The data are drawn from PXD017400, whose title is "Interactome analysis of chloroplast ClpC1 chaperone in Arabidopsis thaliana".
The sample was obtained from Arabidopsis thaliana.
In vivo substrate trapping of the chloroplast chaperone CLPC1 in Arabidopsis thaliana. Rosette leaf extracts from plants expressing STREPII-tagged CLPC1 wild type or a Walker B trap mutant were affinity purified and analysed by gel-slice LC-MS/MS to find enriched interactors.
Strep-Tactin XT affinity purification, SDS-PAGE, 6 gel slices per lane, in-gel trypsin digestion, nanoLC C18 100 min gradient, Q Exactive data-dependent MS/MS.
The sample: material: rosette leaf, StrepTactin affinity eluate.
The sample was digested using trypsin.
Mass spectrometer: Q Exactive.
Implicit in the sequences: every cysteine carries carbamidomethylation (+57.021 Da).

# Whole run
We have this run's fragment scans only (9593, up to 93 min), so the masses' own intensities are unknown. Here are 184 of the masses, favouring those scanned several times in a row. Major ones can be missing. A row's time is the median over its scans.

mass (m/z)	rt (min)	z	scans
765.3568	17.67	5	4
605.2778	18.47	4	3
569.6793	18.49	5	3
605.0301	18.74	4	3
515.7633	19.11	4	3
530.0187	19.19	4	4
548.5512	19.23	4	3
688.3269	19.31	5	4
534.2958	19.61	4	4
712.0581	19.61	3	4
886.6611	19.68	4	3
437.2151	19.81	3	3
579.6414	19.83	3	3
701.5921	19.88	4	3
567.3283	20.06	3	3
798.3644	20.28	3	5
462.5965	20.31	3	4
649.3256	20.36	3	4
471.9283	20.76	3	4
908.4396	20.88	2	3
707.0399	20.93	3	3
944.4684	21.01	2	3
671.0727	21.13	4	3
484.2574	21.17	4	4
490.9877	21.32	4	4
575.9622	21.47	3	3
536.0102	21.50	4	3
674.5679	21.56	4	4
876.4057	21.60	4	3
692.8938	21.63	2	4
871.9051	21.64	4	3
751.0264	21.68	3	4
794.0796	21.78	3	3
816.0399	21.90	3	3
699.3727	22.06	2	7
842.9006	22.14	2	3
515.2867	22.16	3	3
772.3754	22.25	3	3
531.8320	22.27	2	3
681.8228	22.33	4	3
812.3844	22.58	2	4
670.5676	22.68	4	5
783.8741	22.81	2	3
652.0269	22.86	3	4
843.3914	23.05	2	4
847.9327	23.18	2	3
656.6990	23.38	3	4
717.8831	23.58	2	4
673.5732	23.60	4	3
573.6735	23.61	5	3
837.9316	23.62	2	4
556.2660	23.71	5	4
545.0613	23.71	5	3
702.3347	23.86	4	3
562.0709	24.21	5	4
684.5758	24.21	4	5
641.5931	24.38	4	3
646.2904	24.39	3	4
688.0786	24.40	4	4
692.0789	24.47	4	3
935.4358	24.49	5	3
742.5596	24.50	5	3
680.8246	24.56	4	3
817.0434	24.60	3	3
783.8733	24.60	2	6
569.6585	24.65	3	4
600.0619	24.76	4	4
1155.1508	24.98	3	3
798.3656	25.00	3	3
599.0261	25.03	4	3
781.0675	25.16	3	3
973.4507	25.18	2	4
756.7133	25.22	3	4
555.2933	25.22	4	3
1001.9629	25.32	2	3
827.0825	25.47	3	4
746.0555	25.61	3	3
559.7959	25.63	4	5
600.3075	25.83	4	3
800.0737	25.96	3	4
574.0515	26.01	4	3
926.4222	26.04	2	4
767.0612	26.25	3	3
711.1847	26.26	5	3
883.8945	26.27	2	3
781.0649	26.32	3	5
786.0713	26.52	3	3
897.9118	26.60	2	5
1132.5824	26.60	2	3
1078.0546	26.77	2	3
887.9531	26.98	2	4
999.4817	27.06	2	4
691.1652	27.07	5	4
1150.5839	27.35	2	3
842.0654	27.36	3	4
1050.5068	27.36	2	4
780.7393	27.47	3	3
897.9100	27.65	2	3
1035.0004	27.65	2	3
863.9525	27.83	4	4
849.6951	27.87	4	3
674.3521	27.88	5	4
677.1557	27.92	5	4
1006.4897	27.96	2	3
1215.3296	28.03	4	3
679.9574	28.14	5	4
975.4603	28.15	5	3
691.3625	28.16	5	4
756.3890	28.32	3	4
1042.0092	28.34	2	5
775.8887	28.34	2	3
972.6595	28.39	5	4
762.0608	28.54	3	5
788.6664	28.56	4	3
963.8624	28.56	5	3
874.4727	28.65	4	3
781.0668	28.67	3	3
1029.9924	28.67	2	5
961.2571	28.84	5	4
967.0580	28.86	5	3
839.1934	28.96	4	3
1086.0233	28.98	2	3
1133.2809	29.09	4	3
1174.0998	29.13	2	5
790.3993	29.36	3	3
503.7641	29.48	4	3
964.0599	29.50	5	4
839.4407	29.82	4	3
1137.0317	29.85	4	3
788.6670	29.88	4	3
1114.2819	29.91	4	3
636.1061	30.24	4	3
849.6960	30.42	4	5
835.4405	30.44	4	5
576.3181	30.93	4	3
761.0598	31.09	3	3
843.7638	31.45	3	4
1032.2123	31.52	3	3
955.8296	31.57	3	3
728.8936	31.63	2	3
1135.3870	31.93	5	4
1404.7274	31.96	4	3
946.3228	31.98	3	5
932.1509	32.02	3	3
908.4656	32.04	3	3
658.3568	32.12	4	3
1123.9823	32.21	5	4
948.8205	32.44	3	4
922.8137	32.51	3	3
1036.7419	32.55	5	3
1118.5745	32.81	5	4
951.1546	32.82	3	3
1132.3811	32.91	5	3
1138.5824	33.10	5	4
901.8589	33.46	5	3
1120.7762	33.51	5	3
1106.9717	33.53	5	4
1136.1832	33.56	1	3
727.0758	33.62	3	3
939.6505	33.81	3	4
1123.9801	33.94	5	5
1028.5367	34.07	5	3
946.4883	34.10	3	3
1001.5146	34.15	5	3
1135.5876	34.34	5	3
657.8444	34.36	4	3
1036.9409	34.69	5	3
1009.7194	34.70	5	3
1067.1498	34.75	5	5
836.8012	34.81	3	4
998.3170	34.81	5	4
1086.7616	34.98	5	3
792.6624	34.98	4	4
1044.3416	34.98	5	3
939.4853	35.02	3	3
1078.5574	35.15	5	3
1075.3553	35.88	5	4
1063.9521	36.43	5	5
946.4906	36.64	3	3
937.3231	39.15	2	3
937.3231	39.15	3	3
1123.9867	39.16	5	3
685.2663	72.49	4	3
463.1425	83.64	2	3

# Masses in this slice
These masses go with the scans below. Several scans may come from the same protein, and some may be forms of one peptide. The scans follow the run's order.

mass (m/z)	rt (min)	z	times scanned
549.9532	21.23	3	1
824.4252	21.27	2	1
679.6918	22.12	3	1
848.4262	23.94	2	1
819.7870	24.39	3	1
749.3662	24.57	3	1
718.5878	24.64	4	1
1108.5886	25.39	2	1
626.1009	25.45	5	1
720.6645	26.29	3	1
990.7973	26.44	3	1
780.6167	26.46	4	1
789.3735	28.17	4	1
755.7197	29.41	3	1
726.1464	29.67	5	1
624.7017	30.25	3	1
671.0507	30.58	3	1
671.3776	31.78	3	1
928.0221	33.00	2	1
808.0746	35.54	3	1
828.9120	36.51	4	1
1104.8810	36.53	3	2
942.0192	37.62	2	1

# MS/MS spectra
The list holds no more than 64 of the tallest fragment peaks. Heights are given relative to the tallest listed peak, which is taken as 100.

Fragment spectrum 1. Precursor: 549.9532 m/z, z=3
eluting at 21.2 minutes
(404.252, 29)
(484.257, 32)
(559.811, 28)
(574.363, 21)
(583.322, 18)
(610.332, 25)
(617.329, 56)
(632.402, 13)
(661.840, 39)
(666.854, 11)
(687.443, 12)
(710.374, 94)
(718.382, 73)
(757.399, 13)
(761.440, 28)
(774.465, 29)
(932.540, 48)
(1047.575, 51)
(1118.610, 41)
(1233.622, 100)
Proposed sequence: DISVDADGTSLAVKEK
Match confidence: secure, 99%
From: Probable inactive shikimate kinase like 2, chloroplastic (SKL2, O82290)
Interpreted peaks: [(404.252, "y3"), (574.363, "y5"), (687.443, "y6"), (774.465, "y7"), (932.540, "y9"), (1047.575, "y10"), (1118.610, "y11"), (559.811, "y11++"), (1233.622, "y12"), (617.329, "y12++"), (666.854, "y13++"), (710.374, "y14++")]

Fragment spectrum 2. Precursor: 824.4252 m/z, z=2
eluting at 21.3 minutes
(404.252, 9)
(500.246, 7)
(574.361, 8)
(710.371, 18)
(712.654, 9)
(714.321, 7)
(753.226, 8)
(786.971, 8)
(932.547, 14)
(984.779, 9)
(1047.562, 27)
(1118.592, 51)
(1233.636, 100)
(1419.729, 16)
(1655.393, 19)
Same neutral mass as scan 1, in a different charge state and at about the same time. Shared peaks include scan 1's y3, y5, y9, y10, y11, y12 and y14++.
Proposed sequence: DISVDADGTSLAVKEK
Match confidence: probable, 90%
From: Probable inactive shikimate kinase like 2, chloroplastic (SKL2, O82290)
Interpreted peaks: [(404.252, "y3"), (574.361, "y5"), (932.547, "y9"), (1047.562, "y10"), (1118.592, "y11"), (1233.636, "y12"), (1419.729, "y14"), (710.371, "y14++")]

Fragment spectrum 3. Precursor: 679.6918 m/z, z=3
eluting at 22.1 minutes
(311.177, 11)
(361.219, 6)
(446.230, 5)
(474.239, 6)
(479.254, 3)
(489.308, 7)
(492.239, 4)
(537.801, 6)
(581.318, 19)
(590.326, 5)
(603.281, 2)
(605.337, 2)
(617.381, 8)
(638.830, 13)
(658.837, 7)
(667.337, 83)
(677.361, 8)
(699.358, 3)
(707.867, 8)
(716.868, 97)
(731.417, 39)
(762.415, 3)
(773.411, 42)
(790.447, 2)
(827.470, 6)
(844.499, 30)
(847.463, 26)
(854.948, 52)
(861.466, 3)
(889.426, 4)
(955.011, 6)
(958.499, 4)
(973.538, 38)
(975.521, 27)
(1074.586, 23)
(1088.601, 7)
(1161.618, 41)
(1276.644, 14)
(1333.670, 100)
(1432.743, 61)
Proposed sequence: GASIYIVGDSTEINQKVSR
Match confidence: secure, 99%
From: Probable inactive shikimate kinase like 2, chloroplastic (SKL2, O82290)
Interpreted peaks: [(361.219, "y3"), (489.308, "y4"), (617.381, "y5"), (731.417, "y6"), (844.499, "y7"), (973.538, "y8"), (1074.586, "y9"), (537.801, "y9++"), (1161.618, "y10"), (581.318, "y10++"), (1276.644, "y11"), (638.830, "y11++"), (1333.670, "y12"), (667.337, "y12++"), (1432.743, "y13"), (716.868, "y13++"), (773.411, "y14++"), (854.948, "y15++"), (955.011, "y17++"), (492.239, "b5"), (605.337, "b6"), (827.470, "y7-NH3"), (658.837, "y12-NH3++"), (707.867, "y13-H2O++"), (311.177, "b4-H2O"), (474.239, "b5-H2O")]

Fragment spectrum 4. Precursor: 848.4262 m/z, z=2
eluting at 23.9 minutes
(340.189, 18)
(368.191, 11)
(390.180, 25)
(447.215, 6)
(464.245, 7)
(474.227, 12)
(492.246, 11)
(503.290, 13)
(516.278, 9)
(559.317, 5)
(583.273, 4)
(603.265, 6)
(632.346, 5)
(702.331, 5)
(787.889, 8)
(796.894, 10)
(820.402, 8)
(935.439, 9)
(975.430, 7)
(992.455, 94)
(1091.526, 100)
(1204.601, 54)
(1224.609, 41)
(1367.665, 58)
Relative to scan 3, this peptide measures about 341.22 Da lighter. Recurring here: scan 3's b5. Moved by the same mass: that scan's y7 to 503.290 (y4 here), y10 to 820.402 (y7 here), y11 to 935.439 (y8 here), y12 to 992.455 (y9 here), y13 to 1091.526 (y10 here).
Proposed sequence: GASIYIVGDSTEIN(+0.98)QK
Match confidence: favoured, 75%
Other contenders: GASIYIVGDSTEINQ(+0.98)K - outside chance, 10%; another sequence or form - outside chance, 15%
The site of the modification is ambiguous.
From: Probable inactive shikimate kinase like 2, chloroplastic (SKL2, O82290)
Interpreted peaks, taking the likeliest candidate: [(503.290, "y4"), (820.402, "y7"), (935.439, "y8"), (992.455, "y9"), (1091.526, "y10"), (1204.601, "y11"), (1367.665, "y12"), (492.246, "b5"), (975.430, "y9-NH3"), (474.227, "b5-H2O")]

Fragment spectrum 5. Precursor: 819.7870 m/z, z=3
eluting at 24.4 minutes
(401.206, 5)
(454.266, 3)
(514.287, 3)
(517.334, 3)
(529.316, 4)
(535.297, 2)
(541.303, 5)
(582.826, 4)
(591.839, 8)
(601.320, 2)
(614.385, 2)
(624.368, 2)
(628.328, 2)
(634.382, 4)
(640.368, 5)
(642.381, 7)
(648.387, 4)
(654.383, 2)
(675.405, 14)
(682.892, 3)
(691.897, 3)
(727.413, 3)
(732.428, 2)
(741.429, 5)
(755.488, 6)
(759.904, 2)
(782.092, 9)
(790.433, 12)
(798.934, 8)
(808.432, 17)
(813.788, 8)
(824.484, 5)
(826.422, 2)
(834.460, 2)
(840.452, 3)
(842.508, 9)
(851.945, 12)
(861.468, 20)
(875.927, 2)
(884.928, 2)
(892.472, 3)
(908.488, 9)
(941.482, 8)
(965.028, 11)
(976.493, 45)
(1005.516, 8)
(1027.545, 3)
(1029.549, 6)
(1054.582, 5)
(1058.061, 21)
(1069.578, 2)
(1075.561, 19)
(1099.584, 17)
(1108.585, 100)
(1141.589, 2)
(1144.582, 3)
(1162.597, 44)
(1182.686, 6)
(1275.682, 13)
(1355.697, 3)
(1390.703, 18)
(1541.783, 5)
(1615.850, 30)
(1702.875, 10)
Proposed sequence: LKTGEILSPKDISVDADGTSLAVK
Match confidence: secure, 99%
From: Probable inactive shikimate kinase like 2, chloroplastic (SKL2, O82290)
Interpreted peaks: [(517.334, "y5"), (675.405, "y7"), (790.433, "y8"), (861.468, "y9"), (976.493, "y10"), (1075.561, "y11"), (1162.597, "y12"), (1275.682, "y13"), (1390.703, "y14"), (759.904, "y15++"), (1615.850, "y16"), (808.432, "y16++"), (1702.875, "y17"), (851.945, "y17++"), (908.488, "y18++"), (965.028, "y19++"), (1029.549, "y20++"), (1058.061, "y21++"), (1108.585, "y22++"), (782.092, "y23+++"), (642.381, "b6"), (591.839, "b11++"), (648.387, "b12++"), (691.897, "b13++"), (741.429, "b14++"), (834.460, "b16++"), (1144.582, "y12-H2O"), (1099.584, "y22-H2O++"), (624.368, "b6-H2O"), (824.484, "b8-H2O"), (682.892, "b13-H2O++"), (732.428, "b14-H2O++"), (1005.516, "b20-H2O++"), (614.385, "a6"), (813.788, "precursor-H2O+++"), (401.206, "TGEI internal"), (454.266, "PKDI internal"), (640.368, "PKDISV internal")]

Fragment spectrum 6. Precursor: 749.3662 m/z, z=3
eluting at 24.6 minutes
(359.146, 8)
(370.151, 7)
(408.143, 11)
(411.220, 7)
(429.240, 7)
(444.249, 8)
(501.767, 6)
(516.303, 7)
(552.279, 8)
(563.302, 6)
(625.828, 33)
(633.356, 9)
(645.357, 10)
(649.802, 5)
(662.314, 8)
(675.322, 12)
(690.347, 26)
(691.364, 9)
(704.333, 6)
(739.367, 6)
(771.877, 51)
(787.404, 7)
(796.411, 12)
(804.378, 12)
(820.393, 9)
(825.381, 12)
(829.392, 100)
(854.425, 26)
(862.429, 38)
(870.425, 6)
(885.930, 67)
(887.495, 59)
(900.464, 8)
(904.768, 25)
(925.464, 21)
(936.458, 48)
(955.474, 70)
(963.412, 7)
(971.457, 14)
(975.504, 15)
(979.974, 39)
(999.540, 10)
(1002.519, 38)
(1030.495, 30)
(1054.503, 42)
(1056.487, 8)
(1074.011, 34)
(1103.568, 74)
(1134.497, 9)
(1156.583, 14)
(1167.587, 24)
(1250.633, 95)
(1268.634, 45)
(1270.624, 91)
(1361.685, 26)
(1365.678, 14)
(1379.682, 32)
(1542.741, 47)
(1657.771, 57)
Proposed sequence: VSTSTIDYEFTDGGKEVELR
Match confidence: secure, 99%
From: Probable inactive shikimate kinase like 2, chloroplastic (SKL2, O82290)
Interpreted peaks: [(645.357, "y5"), (887.495, "y8"), (444.249, "y8++"), (1002.519, "y9"), (501.767, "y9++"), (1103.568, "y10"), (1250.633, "y11"), (625.828, "y11++"), (1379.682, "y12"), (690.347, "y12++"), (1542.741, "y13"), (771.877, "y13++"), (1657.771, "y14"), (829.392, "y14++"), (885.930, "y15++"), (936.458, "y16++"), (979.974, "y17++"), (1030.495, "y18++"), (1074.011, "y19++"), (1361.685, "y12-H2O"), (820.393, "y14-H2O++"), (971.457, "y17-NH3++"), (408.143, "DYE internal")]

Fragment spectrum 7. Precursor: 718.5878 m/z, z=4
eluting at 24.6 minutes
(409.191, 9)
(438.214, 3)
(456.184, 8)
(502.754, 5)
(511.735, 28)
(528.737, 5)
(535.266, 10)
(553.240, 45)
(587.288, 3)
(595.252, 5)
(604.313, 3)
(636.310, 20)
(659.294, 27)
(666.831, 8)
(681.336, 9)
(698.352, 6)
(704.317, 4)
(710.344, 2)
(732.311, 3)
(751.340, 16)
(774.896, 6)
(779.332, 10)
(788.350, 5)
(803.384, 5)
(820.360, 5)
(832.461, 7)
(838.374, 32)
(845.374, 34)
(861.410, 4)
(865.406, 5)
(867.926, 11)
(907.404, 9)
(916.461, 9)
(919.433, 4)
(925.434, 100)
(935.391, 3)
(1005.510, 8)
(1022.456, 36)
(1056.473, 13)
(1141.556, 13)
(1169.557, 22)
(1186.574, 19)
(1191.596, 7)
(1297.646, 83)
Proposed sequence: LGCRGDWPNIKPPGWDPSSDTGPHPQ
Match confidence: probable, 90%
From: Probable inactive shikimate kinase like 2, chloroplastic (SKL2, O82290)
Interpreted peaks: [(535.266, "y5"), (636.310, "y6"), (751.340, "y7"), (838.374, "y8"), (1022.456, "y10"), (511.735, "y10++"), (659.294, "b6"), (845.374, "b7"), (1056.473, "b9"), (528.737, "b9++"), (1169.557, "b10"), (1297.646, "b11"), (774.896, "b14++"), (867.926, "b15++"), (925.434, "b16++"), (820.360, "y8-H2O"), (907.404, "y9-H2O"), (779.332, "y15-NH3++"), (1141.556, "a10"), (438.214, "PPGW internal"), (553.240, "PPGWD internal")]

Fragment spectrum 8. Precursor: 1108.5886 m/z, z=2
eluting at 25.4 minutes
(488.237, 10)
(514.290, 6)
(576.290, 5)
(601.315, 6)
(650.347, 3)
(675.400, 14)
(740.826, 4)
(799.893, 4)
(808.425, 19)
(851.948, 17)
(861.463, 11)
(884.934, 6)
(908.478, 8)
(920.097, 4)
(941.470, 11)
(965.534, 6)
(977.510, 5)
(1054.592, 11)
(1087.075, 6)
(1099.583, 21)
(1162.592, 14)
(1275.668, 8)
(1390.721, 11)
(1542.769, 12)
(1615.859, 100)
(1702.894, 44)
Against scan 5, the neutral mass is about 241.18 Da lighter. Recurring here: that scan's y12, y13, y14, y16, y16++, y17, y17++ and y18++.
Proposed sequence: TGEILSPKDISVDADGTSLAVK
Match confidence: probable, 90%
From: Probable inactive shikimate kinase like 2, chloroplastic (SKL2, O82290)
Interpreted peaks: [(675.400, "y7"), (861.463, "y9"), (1162.592, "y12"), (1275.668, "y13"), (1390.721, "y14"), (1615.859, "y16"), (808.425, "y16++"), (1702.894, "y17"), (851.948, "y17++"), (908.478, "y18++"), (514.290, "b5"), (601.315, "b6"), (1054.592, "b10"), (799.893, "b16++"), (884.934, "b18-H2O++"), (941.470, "b19-H2O++"), (1099.583, "precursor-H2O++")]

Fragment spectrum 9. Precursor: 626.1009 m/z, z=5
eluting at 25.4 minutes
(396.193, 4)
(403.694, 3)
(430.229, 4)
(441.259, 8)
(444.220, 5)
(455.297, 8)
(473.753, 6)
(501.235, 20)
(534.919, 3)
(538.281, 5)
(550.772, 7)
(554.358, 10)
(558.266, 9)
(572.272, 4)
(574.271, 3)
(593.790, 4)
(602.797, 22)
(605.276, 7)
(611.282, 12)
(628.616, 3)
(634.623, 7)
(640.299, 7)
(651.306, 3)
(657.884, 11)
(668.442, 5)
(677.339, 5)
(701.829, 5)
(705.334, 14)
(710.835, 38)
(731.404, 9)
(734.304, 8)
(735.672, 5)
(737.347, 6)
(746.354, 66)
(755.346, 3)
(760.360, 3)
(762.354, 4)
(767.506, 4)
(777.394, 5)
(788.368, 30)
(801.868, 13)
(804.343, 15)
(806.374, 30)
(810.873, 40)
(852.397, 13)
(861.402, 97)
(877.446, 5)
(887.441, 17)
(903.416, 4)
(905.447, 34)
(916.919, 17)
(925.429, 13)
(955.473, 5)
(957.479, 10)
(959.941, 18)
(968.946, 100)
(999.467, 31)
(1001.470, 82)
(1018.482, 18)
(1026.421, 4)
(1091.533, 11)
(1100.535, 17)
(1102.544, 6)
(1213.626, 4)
Proposed sequence: HLYSGFTVWVSQTEATDEESAKEEARR
Match confidence: secure, 99%
From: Probable inactive shikimate kinase like 2, chloroplastic (SKL2, O82290)
Interpreted peaks: [(473.753, "y8++"), (538.281, "y9++"), (602.797, "y10++"), (710.835, "y12++"), (746.354, "y13++"), (810.873, "y14++"), (861.402, "y15++"), (925.429, "y16++"), (968.946, "y17++"), (1018.482, "y18++"), (558.266, "b5"), (705.334, "b6"), (806.374, "b7"), (403.694, "b7++"), (905.447, "b8"), (1091.533, "b9"), (593.790, "y10-H2O++"), (651.306, "y11-H2O++"), (701.829, "y12-H2O++"), (737.347, "y13-H2O++"), (801.868, "y14-H2O++"), (852.397, "y15-H2O++"), (916.919, "y16-NH3++"), (959.941, "y17-H2O++"), (788.368, "b7-H2O"), (887.441, "b8-H2O"), (444.220, "b8-H2O++"), (677.339, "a6")]

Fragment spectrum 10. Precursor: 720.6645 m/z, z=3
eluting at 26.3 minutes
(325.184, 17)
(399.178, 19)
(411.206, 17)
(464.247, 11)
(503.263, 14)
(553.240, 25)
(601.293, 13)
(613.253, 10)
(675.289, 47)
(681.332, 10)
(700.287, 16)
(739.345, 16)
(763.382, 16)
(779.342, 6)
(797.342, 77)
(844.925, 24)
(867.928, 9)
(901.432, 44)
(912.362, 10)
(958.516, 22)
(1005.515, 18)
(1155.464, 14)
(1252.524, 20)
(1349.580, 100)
Proposed sequence: GDWPNIKPPGWDPSSDTGPH
Match confidence: secure, 99%
From: Probable inactive shikimate kinase like 2, chloroplastic (SKL2, O82290)
Interpreted peaks: [(411.206, "y4"), (613.253, "y6"), (700.287, "y7"), (797.342, "y8"), (399.178, "y8++"), (912.362, "y9"), (1155.464, "y11"), (1252.524, "y12"), (1349.580, "y13"), (675.289, "y13++"), (739.345, "y14++"), (901.432, "y17++"), (1005.515, "b9"), (503.263, "b9++"), (779.342, "y8-H2O"), (553.240, "PPGWD internal")]

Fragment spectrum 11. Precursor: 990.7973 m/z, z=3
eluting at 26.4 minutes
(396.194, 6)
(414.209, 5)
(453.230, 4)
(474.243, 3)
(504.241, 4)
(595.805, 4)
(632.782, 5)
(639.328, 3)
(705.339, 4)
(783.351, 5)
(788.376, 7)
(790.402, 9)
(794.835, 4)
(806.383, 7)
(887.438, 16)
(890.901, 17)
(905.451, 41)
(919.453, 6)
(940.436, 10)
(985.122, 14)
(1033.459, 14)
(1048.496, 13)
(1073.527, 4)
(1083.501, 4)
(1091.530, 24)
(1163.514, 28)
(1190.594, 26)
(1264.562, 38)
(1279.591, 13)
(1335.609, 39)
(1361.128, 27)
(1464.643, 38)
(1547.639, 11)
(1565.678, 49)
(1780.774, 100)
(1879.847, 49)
Relative to scan 9, this peptide measures about 156.10 Da lighter. Shared peaks include that scan's b6, b7, b8 and b9. Moved by the same mass, divided by the ion's charge: scan 9's y12++ to 632.782 (y11++ here), y15++ to 783.351 (y14++ here), y17++ to 890.901 (y16++ here), y18++ to 940.436 (y17++ here).
Proposed sequence: HLYSGFTVWVSQTEATDEESAKEEAR
Match confidence: secure, 99%
From: Probable inactive shikimate kinase like 2, chloroplastic (SKL2, O82290)
Interpreted peaks: [(504.241, "y4"), (790.402, "y7"), (919.453, "y8"), (1048.496, "y9"), (1163.514, "y10"), (1264.562, "y11"), (632.782, "y11++"), (1335.609, "y12"), (1464.643, "y13"), (1565.678, "y14"), (783.351, "y14++"), (1780.774, "y16"), (890.901, "y16++"), (1879.847, "y17"), (940.436, "y17++"), (1033.459, "y18++"), (414.209, "b3"), (705.339, "b6"), (806.383, "b7"), (905.451, "b8"), (453.230, "b8++"), (1091.530, "b9"), (1190.594, "b10"), (595.805, "b10++"), (639.328, "b11++"), (788.376, "b7-H2O"), (887.438, "b8-H2O"), (1073.527, "b9-H2O"), (985.122, "precursor-NH3+++")]

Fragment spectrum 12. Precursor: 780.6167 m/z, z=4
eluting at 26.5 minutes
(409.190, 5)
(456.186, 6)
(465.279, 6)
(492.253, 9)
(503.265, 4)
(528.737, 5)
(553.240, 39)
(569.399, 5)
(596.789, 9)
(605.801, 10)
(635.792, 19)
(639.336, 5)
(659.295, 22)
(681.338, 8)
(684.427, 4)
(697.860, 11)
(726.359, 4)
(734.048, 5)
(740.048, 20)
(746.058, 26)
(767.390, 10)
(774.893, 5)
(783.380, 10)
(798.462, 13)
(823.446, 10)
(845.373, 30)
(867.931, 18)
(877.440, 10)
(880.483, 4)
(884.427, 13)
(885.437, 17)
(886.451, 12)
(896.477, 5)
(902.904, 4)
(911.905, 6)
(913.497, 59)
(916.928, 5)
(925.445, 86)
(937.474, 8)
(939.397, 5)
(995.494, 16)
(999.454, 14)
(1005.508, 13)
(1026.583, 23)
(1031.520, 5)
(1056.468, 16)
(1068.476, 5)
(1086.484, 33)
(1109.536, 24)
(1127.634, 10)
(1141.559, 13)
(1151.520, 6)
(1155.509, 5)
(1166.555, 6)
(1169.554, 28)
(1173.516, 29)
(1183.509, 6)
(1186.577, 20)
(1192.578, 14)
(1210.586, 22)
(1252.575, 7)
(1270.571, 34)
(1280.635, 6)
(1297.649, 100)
Compared with scan 7, this peptide measures about 248.12 Da heavier. Recurring here: that scan's b7, b9, b9++, b10, b11, b14++, b15++ and b16++. Moved by the same mass: scan 7's y5 to 783.380 (y7 here), y6 to 884.427 (y8 here), y7 to 999.454 (y9 here), y8 to 1086.484 (y10 here), y10 to 1270.571 (y12 here).
Proposed sequence: LGCRGDWPNIKPPGWDPSSDTGPHPQFT
Match confidence: secure, 99%
From: Probable inactive shikimate kinase like 2, chloroplastic (SKL2, O82290)
Interpreted peaks: [(726.359, "y6"), (783.380, "y7"), (884.427, "y8"), (999.454, "y9"), (1086.484, "y10"), (1173.516, "y11"), (1270.571, "y12"), (635.792, "y12++"), (911.905, "y17++"), (659.295, "b6"), (845.373, "b7"), (1056.468, "b9"), (528.737, "b9++"), (1169.554, "b10"), (1297.649, "b11"), (697.860, "b12++"), (774.893, "b14++"), (867.931, "b15++"), (925.445, "b16++"), (1068.476, "y10-H2O"), (1155.509, "y11-H2O"), (902.904, "y17-H2O++"), (916.928, "b16-NH3++"), (1141.559, "a10"), (456.186, "GDWP internal"), (553.240, "PPGWD internal")]

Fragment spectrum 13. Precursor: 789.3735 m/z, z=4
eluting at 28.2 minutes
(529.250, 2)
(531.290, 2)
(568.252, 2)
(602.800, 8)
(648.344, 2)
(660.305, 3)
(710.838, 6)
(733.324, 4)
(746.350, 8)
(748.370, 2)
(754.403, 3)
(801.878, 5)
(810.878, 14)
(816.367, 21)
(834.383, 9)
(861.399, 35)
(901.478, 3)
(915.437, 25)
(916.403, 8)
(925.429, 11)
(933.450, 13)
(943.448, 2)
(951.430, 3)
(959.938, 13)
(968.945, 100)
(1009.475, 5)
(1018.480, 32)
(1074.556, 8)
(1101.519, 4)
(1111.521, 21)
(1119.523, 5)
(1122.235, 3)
Against scan 9, this peptide measures about 28.00 Da heavier. Shared peaks include that scan's y10++, y12++, y13++, y14++, y15++, y16++, y17++ and y18++. Moved by the same mass: that scan's b6 to 733.324, b7 to 834.383, b8 to 933.450, b9 to 1119.523.
Proposed sequence: (+27.99)-HLYSGFTVWVSQTEATDEESAKEEARR
Match confidence: probable, 90%
From: Probable inactive shikimate kinase like 2, chloroplastic (SKL2, O82290)
Interpreted peaks: [(602.800, "y10++"), (660.305, "y11++"), (710.838, "y12++"), (746.350, "y13++"), (810.878, "y14++"), (861.399, "y15++"), (925.429, "y16++"), (968.945, "y17++"), (1018.480, "y18++"), (1111.521, "y19++"), (733.324, "b6"), (834.383, "b7"), (933.450, "b8"), (1119.523, "b9"), (801.878, "y14-H2O++"), (959.938, "y17-H2O++"), (1009.475, "y18-H2O++"), (568.252, "b5-H2O"), (816.367, "b7-H2O"), (915.437, "b8-H2O"), (1101.519, "b9-H2O")]

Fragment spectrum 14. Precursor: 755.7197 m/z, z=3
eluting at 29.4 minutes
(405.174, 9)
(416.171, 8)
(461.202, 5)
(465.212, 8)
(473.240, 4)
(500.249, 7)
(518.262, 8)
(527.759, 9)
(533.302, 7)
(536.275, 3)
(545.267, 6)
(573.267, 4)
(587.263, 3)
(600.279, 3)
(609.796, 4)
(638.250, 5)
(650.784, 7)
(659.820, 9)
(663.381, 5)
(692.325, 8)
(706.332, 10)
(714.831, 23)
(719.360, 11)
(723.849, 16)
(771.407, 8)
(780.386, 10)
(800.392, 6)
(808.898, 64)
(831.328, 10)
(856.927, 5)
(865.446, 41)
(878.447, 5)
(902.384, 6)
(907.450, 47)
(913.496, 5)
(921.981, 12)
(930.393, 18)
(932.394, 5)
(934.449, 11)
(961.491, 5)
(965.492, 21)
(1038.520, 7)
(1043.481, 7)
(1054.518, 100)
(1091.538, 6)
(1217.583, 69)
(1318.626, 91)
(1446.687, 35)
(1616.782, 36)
Proposed sequence: ATYSLLGLQTYFTSGEKETR
Match confidence: secure, 99%
From: Obg-like ATPase 1 (ENGD-2, F4I3J0)
Interpreted peaks: [(533.302, "y4"), (719.360, "y6"), (907.450, "y8"), (1054.518, "y9"), (527.759, "y9++"), (1217.583, "y10"), (1318.626, "y11"), (659.820, "y11++"), (1446.687, "y12"), (723.849, "y12++"), (780.386, "y13++"), (1616.782, "y14"), (808.898, "y14++"), (865.446, "y15++"), (921.981, "y16++"), (965.492, "y17++"), (536.275, "b5"), (600.279, "y10-H2O++"), (714.831, "y12-H2O++"), (800.392, "y14-NH3++"), (856.927, "y15-NH3++"), (1038.520, "y18-NH3++"), (405.174, "b4-H2O"), (518.262, "b5-H2O")]

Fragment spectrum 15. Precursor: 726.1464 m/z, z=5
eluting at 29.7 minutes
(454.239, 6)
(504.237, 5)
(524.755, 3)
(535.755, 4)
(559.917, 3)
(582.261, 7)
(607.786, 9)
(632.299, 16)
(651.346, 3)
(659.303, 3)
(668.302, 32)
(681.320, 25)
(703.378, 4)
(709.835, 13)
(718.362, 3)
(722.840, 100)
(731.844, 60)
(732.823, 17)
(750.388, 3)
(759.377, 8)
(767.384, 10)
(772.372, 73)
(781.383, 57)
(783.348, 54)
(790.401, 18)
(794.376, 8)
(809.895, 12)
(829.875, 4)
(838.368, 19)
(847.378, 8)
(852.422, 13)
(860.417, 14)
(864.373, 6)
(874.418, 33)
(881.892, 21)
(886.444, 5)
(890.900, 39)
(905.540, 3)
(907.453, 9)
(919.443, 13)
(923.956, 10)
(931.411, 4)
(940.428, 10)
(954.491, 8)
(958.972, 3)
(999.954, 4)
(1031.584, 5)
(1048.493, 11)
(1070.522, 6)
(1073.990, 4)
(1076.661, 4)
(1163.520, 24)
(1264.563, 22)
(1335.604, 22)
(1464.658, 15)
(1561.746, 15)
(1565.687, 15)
Relative to scan 11, this peptide measures about 656.33 Da heavier. Shared peaks include that scan's y10, y11, y12, y13, y14, y14++, y16++ and y17++. Moved by the same mass, divided by the ion's charge: scan 11's b3 to 1070.522 (b8 here), b8 to 1561.746 (b13 here), b8++ to 781.383 (b13++ here), b10++ to 923.956 (b15++ here).
Proposed sequence: ADQWRHLYSGFTVWVSQTEATDEESAKEEAR
Match confidence: probable, 90%
From: Probable inactive shikimate kinase like 2, chloroplastic (SKL2, O82290)
Interpreted peaks: [(504.237, "y4"), (703.378, "y6"), (790.401, "y7"), (919.443, "y8"), (1048.493, "y9"), (524.755, "y9++"), (1163.520, "y10"), (582.261, "y10++"), (1264.563, "y11"), (1335.604, "y12"), (668.302, "y12++"), (1464.658, "y13"), (732.823, "y13++"), (1565.687, "y14"), (783.348, "y14++"), (847.378, "y15++"), (890.900, "y16++"), (940.428, "y17++"), (794.376, "b6"), (907.453, "b7"), (1070.522, "b8"), (535.755, "b8++"), (607.786, "b10++"), (681.320, "b11++"), (731.844, "b12++"), (1561.746, "b13"), (781.383, "b13++"), (874.418, "b14++"), (923.956, "b15++"), (860.417, "b22+++"), (659.303, "y12-H2O++"), (838.368, "y15-H2O++"), (881.892, "y16-H2O++"), (931.411, "y17-H2O++"), (1073.990, "y19-H2O++"), (722.840, "b12-H2O++"), (772.372, "b13-H2O++"), (958.972, "b16-NH3++")]

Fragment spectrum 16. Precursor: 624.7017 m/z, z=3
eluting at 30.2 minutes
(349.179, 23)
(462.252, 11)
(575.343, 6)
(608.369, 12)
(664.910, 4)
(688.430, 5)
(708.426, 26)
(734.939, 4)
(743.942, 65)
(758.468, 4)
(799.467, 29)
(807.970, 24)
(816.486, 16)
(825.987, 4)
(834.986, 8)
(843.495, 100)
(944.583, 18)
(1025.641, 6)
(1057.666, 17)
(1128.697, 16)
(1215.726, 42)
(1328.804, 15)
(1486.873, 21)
Proposed sequence: SVAQASLSALKQLIISDK
Match confidence: secure, 99%
From: Probable inactive shikimate kinase like 2, chloroplastic (SKL2, O82290)
Interpreted peaks: [(349.179, "y3"), (462.252, "y4"), (575.343, "y5"), (688.430, "y6"), (816.486, "y7"), (944.583, "y8"), (1057.666, "y9"), (1128.697, "y10"), (1215.726, "y11"), (608.369, "y11++"), (1328.804, "y12"), (664.910, "y12++"), (708.426, "y13++"), (1486.873, "y14"), (743.942, "y14++"), (807.970, "y15++"), (843.495, "y16++"), (799.467, "y7-NH3"), (734.939, "y14-H2O++"), (834.986, "y16-NH3++")]

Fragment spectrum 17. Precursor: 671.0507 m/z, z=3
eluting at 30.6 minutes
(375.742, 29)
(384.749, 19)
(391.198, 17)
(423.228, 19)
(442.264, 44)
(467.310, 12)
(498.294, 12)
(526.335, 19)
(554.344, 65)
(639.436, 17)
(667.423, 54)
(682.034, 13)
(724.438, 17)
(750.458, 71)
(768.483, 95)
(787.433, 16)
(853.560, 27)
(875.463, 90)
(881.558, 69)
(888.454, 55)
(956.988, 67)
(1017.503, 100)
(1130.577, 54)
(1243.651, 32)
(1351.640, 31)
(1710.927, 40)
Proposed sequence: RNGLLITLLETNHLFEK
Match confidence: probable, 90%
From: Probable inactive shikimate kinase like 2, chloroplastic (SKL2, O82290)
Interpreted peaks: [(423.228, "y3"), (888.454, "y7"), (1017.503, "y8"), (1130.577, "y9"), (1243.651, "y10"), (554.344, "b5"), (667.423, "b6"), (768.483, "b7"), (881.558, "b8"), (750.458, "b7-H2O"), (375.742, "b7-H2O++"), (853.560, "a8")]

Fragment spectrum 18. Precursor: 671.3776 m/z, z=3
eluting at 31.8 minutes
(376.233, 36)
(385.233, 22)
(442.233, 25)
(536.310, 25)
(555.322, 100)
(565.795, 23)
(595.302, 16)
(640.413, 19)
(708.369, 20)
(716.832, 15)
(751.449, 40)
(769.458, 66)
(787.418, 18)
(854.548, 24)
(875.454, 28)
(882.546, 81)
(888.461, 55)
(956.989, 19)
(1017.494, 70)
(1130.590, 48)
Relative to scan 17, the neutral mass is about 0.98 Da heavier. Shared peaks include that scan's y7, y8 and y9. Moved by the same mass: scan 17's b5 to 555.322, b7 to 769.458, b8 to 882.546.
Proposed sequence: RN(+0.98)GLLITLLETNHLFEK
Match confidence: probable, 95%
From: Probable inactive shikimate kinase like 2, chloroplastic (SKL2, O82290)
Interpreted peaks: [(536.310, "y4"), (787.418, "y6"), (888.461, "y7"), (1017.494, "y8"), (1130.590, "y9"), (565.795, "y9++"), (442.233, "b4"), (555.322, "b5"), (769.458, "b7"), (385.233, "b7++"), (882.546, "b8"), (751.449, "b7-H2O"), (376.233, "b7-H2O++"), (854.548, "a8")]

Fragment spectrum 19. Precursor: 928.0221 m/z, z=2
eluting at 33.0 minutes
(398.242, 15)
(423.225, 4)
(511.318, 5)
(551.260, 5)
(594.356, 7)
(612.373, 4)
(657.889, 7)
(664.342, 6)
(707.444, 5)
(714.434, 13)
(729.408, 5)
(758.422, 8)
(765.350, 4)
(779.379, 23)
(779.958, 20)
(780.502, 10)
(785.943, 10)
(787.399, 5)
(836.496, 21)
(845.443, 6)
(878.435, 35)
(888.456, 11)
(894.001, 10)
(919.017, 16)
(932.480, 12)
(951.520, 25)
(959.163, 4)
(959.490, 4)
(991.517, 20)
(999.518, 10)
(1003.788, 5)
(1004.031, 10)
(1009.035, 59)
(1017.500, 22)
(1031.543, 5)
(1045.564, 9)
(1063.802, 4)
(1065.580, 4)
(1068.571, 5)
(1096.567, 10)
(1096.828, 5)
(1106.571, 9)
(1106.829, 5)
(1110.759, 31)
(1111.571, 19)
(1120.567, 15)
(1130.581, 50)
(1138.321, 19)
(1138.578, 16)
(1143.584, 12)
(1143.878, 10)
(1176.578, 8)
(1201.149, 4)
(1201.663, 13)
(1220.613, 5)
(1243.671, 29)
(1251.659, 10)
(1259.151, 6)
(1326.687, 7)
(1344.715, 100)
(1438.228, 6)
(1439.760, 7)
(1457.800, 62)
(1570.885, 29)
Compared with scan 17, this peptide measures about 156.10 Da lighter. Shared peaks include scan 17's y3, y7, y8, y9 and y10. Shifted by that mass: scan 17's b5 to 398.242 (b4 here), b6 to 511.318 (b5 here), b7 to 612.373 (b6 here).
Proposed sequence: NGLLITLLETNHLFEK
Match confidence: secure, 99%
From: Probable inactive shikimate kinase like 2, chloroplastic (SKL2, O82290)
Interpreted peaks: [(423.225, "y3"), (787.399, "y6"), (888.456, "y7"), (1017.500, "y8"), (1130.581, "y9"), (1243.671, "y10"), (1344.715, "y11"), (1457.800, "y12"), (729.408, "y12++"), (1570.885, "y13"), (785.943, "y13++"), (398.242, "b4"), (511.318, "b5"), (612.373, "b6"), (1326.687, "y11-H2O"), (664.342, "y11-NH3++"), (594.356, "b6-H2O"), (707.444, "b7-H2O"), (919.017, "precursor-H2O++")]

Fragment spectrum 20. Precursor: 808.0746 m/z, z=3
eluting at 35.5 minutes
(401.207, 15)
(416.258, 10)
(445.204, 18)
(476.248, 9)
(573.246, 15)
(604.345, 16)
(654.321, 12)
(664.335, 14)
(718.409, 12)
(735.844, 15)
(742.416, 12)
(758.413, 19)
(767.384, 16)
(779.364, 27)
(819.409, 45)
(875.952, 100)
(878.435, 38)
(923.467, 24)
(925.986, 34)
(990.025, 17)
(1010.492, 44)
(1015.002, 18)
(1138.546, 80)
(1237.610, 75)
Proposed sequence: DSLEQVISEALVQSGFDKSDVR
Match confidence: probable, 90%
From: N-acetyl-D-glucosamine kinase (F26G16.16, Q9S9P5)
Interpreted peaks: [(476.248, "y4"), (604.345, "y5"), (923.467, "y8"), (1010.492, "y9"), (1138.546, "y10"), (1237.610, "y11"), (819.409, "y15++"), (875.952, "y16++"), (573.246, "b5"), (654.321, "b6-H2O"), (767.384, "b7-H2O")]

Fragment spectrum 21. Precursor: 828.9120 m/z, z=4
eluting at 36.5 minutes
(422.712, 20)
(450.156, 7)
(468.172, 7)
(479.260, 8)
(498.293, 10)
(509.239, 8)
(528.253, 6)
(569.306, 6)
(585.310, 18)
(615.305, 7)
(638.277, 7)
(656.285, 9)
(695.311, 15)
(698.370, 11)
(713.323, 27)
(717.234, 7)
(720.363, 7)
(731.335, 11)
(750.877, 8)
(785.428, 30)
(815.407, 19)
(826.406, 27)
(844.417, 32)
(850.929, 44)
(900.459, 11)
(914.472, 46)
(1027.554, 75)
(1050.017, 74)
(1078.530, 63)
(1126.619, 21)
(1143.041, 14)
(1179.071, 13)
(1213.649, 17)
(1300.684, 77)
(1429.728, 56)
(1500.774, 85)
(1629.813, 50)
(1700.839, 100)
Proposed sequence: QTIDSWILAEGPDSVAEAESSVLESLSSHVR
Match confidence: secure, 99%
From: Probable inactive shikimate kinase like 2, chloroplastic (SKL2, O82290)
Interpreted peaks: [(585.310, "y5"), (785.428, "y7"), (914.472, "y8"), (1027.554, "y9"), (1126.619, "y10"), (1213.649, "y11"), (1300.684, "y12"), (1429.728, "y13"), (1500.774, "y14"), (750.877, "y14++"), (1629.813, "y15"), (815.407, "y15++"), (1700.839, "y16"), (850.929, "y16++"), (900.459, "y17++"), (1050.017, "y20++"), (1078.530, "y21++"), (1143.041, "y22++"), (731.335, "b6"), (844.417, "b7"), (713.323, "b6-H2O"), (826.406, "b7-H2O")]

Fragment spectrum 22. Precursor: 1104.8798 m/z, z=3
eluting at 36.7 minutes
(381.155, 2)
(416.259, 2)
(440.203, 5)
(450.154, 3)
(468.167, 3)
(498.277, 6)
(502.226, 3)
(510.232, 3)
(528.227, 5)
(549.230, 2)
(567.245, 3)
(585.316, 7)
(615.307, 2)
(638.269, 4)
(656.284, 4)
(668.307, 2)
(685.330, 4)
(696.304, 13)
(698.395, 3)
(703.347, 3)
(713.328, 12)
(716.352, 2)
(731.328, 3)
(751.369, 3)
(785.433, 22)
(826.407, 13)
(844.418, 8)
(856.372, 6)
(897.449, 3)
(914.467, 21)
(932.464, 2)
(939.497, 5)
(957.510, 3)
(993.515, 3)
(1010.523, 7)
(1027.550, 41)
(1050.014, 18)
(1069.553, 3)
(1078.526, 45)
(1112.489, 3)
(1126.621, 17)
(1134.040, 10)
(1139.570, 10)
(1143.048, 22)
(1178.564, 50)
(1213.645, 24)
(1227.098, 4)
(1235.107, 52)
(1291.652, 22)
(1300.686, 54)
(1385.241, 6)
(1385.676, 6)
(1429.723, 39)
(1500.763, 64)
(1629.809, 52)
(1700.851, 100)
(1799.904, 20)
The same neutral mass as scan 21, at another charge and at about the same time. Recurring here: scan 21's y12, y13, y14, y15, y16, y20++, y21++ and y22++.
Proposed sequence: QTIDSWILAEGPDSVAEAESSVLESLSSHVR
Match confidence: secure, 99%
From: Probable inactive shikimate kinase like 2, chloroplastic (SKL2, O82290)
Interpreted peaks: [(498.277, "y4"), (585.316, "y5"), (698.395, "y6"), (785.433, "y7"), (914.467, "y8"), (1027.550, "y9"), (1126.621, "y10"), (1213.645, "y11"), (1300.686, "y12"), (1429.723, "y13"), (1500.763, "y14"), (1629.809, "y15"), (1700.851, "y16"), (1799.904, "y17"), (1050.014, "y20++"), (1078.526, "y21++"), (1143.048, "y22++"), (1178.564, "y23++"), (1235.107, "y24++"), (1291.652, "y25++"), (731.328, "b6"), (844.418, "b7"), (957.510, "b8"), (897.449, "y8-NH3"), (1134.040, "y22-H2O++"), (528.227, "b5-NH3"), (713.328, "b6-H2O"), (826.407, "b7-H2O"), (939.497, "b8-H2O"), (1010.523, "b9-H2O"), (1139.570, "b10-H2O"), (502.226, "IDSW internal")]

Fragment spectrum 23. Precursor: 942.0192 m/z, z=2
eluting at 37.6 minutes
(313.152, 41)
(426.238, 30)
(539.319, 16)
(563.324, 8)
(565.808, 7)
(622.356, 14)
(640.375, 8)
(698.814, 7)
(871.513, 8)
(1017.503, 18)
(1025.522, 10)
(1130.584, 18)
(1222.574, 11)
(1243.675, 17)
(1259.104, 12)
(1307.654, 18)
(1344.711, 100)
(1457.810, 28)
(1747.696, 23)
Proposed sequence: (+27.99)-NGLLITLLETNHLFEK
Match confidence: uncertain, 40%
Other contenders: another sequence or form - uncertain, 60%
From: Probable inactive shikimate kinase like 2, chloroplastic (SKL2, O82290), if the peptide is right
Interpreted peaks: [(1017.503, "y8"), (1130.584, "y9"), (1243.675, "y10"), (1344.711, "y11"), (1457.810, "y12"), (313.152, "b3"), (426.238, "b4"), (539.319, "b5"), (640.375, "b6"), (622.356, "b6-H2O")]

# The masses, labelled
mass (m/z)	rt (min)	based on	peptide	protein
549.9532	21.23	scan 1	DISVDADGTSLAVKEK	SKL2
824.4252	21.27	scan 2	DISVDADGTSLAVKEK	SKL2
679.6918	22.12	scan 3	GASIYIVGDSTEINQKVSR	SKL2
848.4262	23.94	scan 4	GASIYIVGDSTEIN(+0.98)QK (site uncertain)	SKL2
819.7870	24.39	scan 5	LKTGEILSPKDISVDADGTSLAVK	SKL2
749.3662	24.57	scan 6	VSTSTIDYEFTDGGKEVELR	SKL2
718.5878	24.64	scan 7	LGCRGDWPNIKPPGWDPSSDTGPHPQ	SKL2
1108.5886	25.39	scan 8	TGEILSPKDISVDADGTSLAVK	SKL2
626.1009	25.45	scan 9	HLYSGFTVWVSQTEATDEESAKEEARR	SKL2
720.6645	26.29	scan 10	GDWPNIKPPGWDPSSDTGPH	SKL2
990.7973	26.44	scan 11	HLYSGFTVWVSQTEATDEESAKEEAR	SKL2
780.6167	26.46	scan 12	LGCRGDWPNIKPPGWDPSSDTGPHPQFT	SKL2
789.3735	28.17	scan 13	(+27.99)-HLYSGFTVWVSQTEATDEESAKEEARR	SKL2
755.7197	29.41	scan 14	ATYSLLGLQTYFTSGEKETR	ENGD-2
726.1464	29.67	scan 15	ADQWRHLYSGFTVWVSQTEATDEESAKEEAR	SKL2
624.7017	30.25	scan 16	SVAQASLSALKQLIISDK	SKL2
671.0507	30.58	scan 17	RNGLLITLLETNHLFEK	SKL2
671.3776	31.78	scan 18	RN(+0.98)GLLITLLETNHLFEK	SKL2
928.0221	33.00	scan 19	NGLLITLLETNHLFEK	SKL2
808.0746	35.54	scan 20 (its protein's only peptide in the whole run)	DSLEQVISEALVQSGFDKSDVR	F26G16.16 (rests on one peptide)
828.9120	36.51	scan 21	QTIDSWILAEGPDSVAEAESSVLESLSSHVR	SKL2
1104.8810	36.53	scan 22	QTIDSWILAEGPDSVAEAESSVLESLSSHVR	SKL2
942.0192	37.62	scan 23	(+27.99)-NGLLITLLETNHLFEK (only a guess)	SKL2, if the peptide is right

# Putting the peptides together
- Scans 1, 2, 3, 4, 5, 6, 7, 8, 9, 10, 11, 12, 13, 15, 16, 17, 18, 19, 21 and 22: 16 peptides of Probable inactive shikimate kinase like 2, chloroplastic (SKL2, O82290). These scans cover residues 73-92, 95-137, 185-203, 226-256, 272-303, 331-348 and 360-387 of its 387 residues. Scan 23 may belong here too.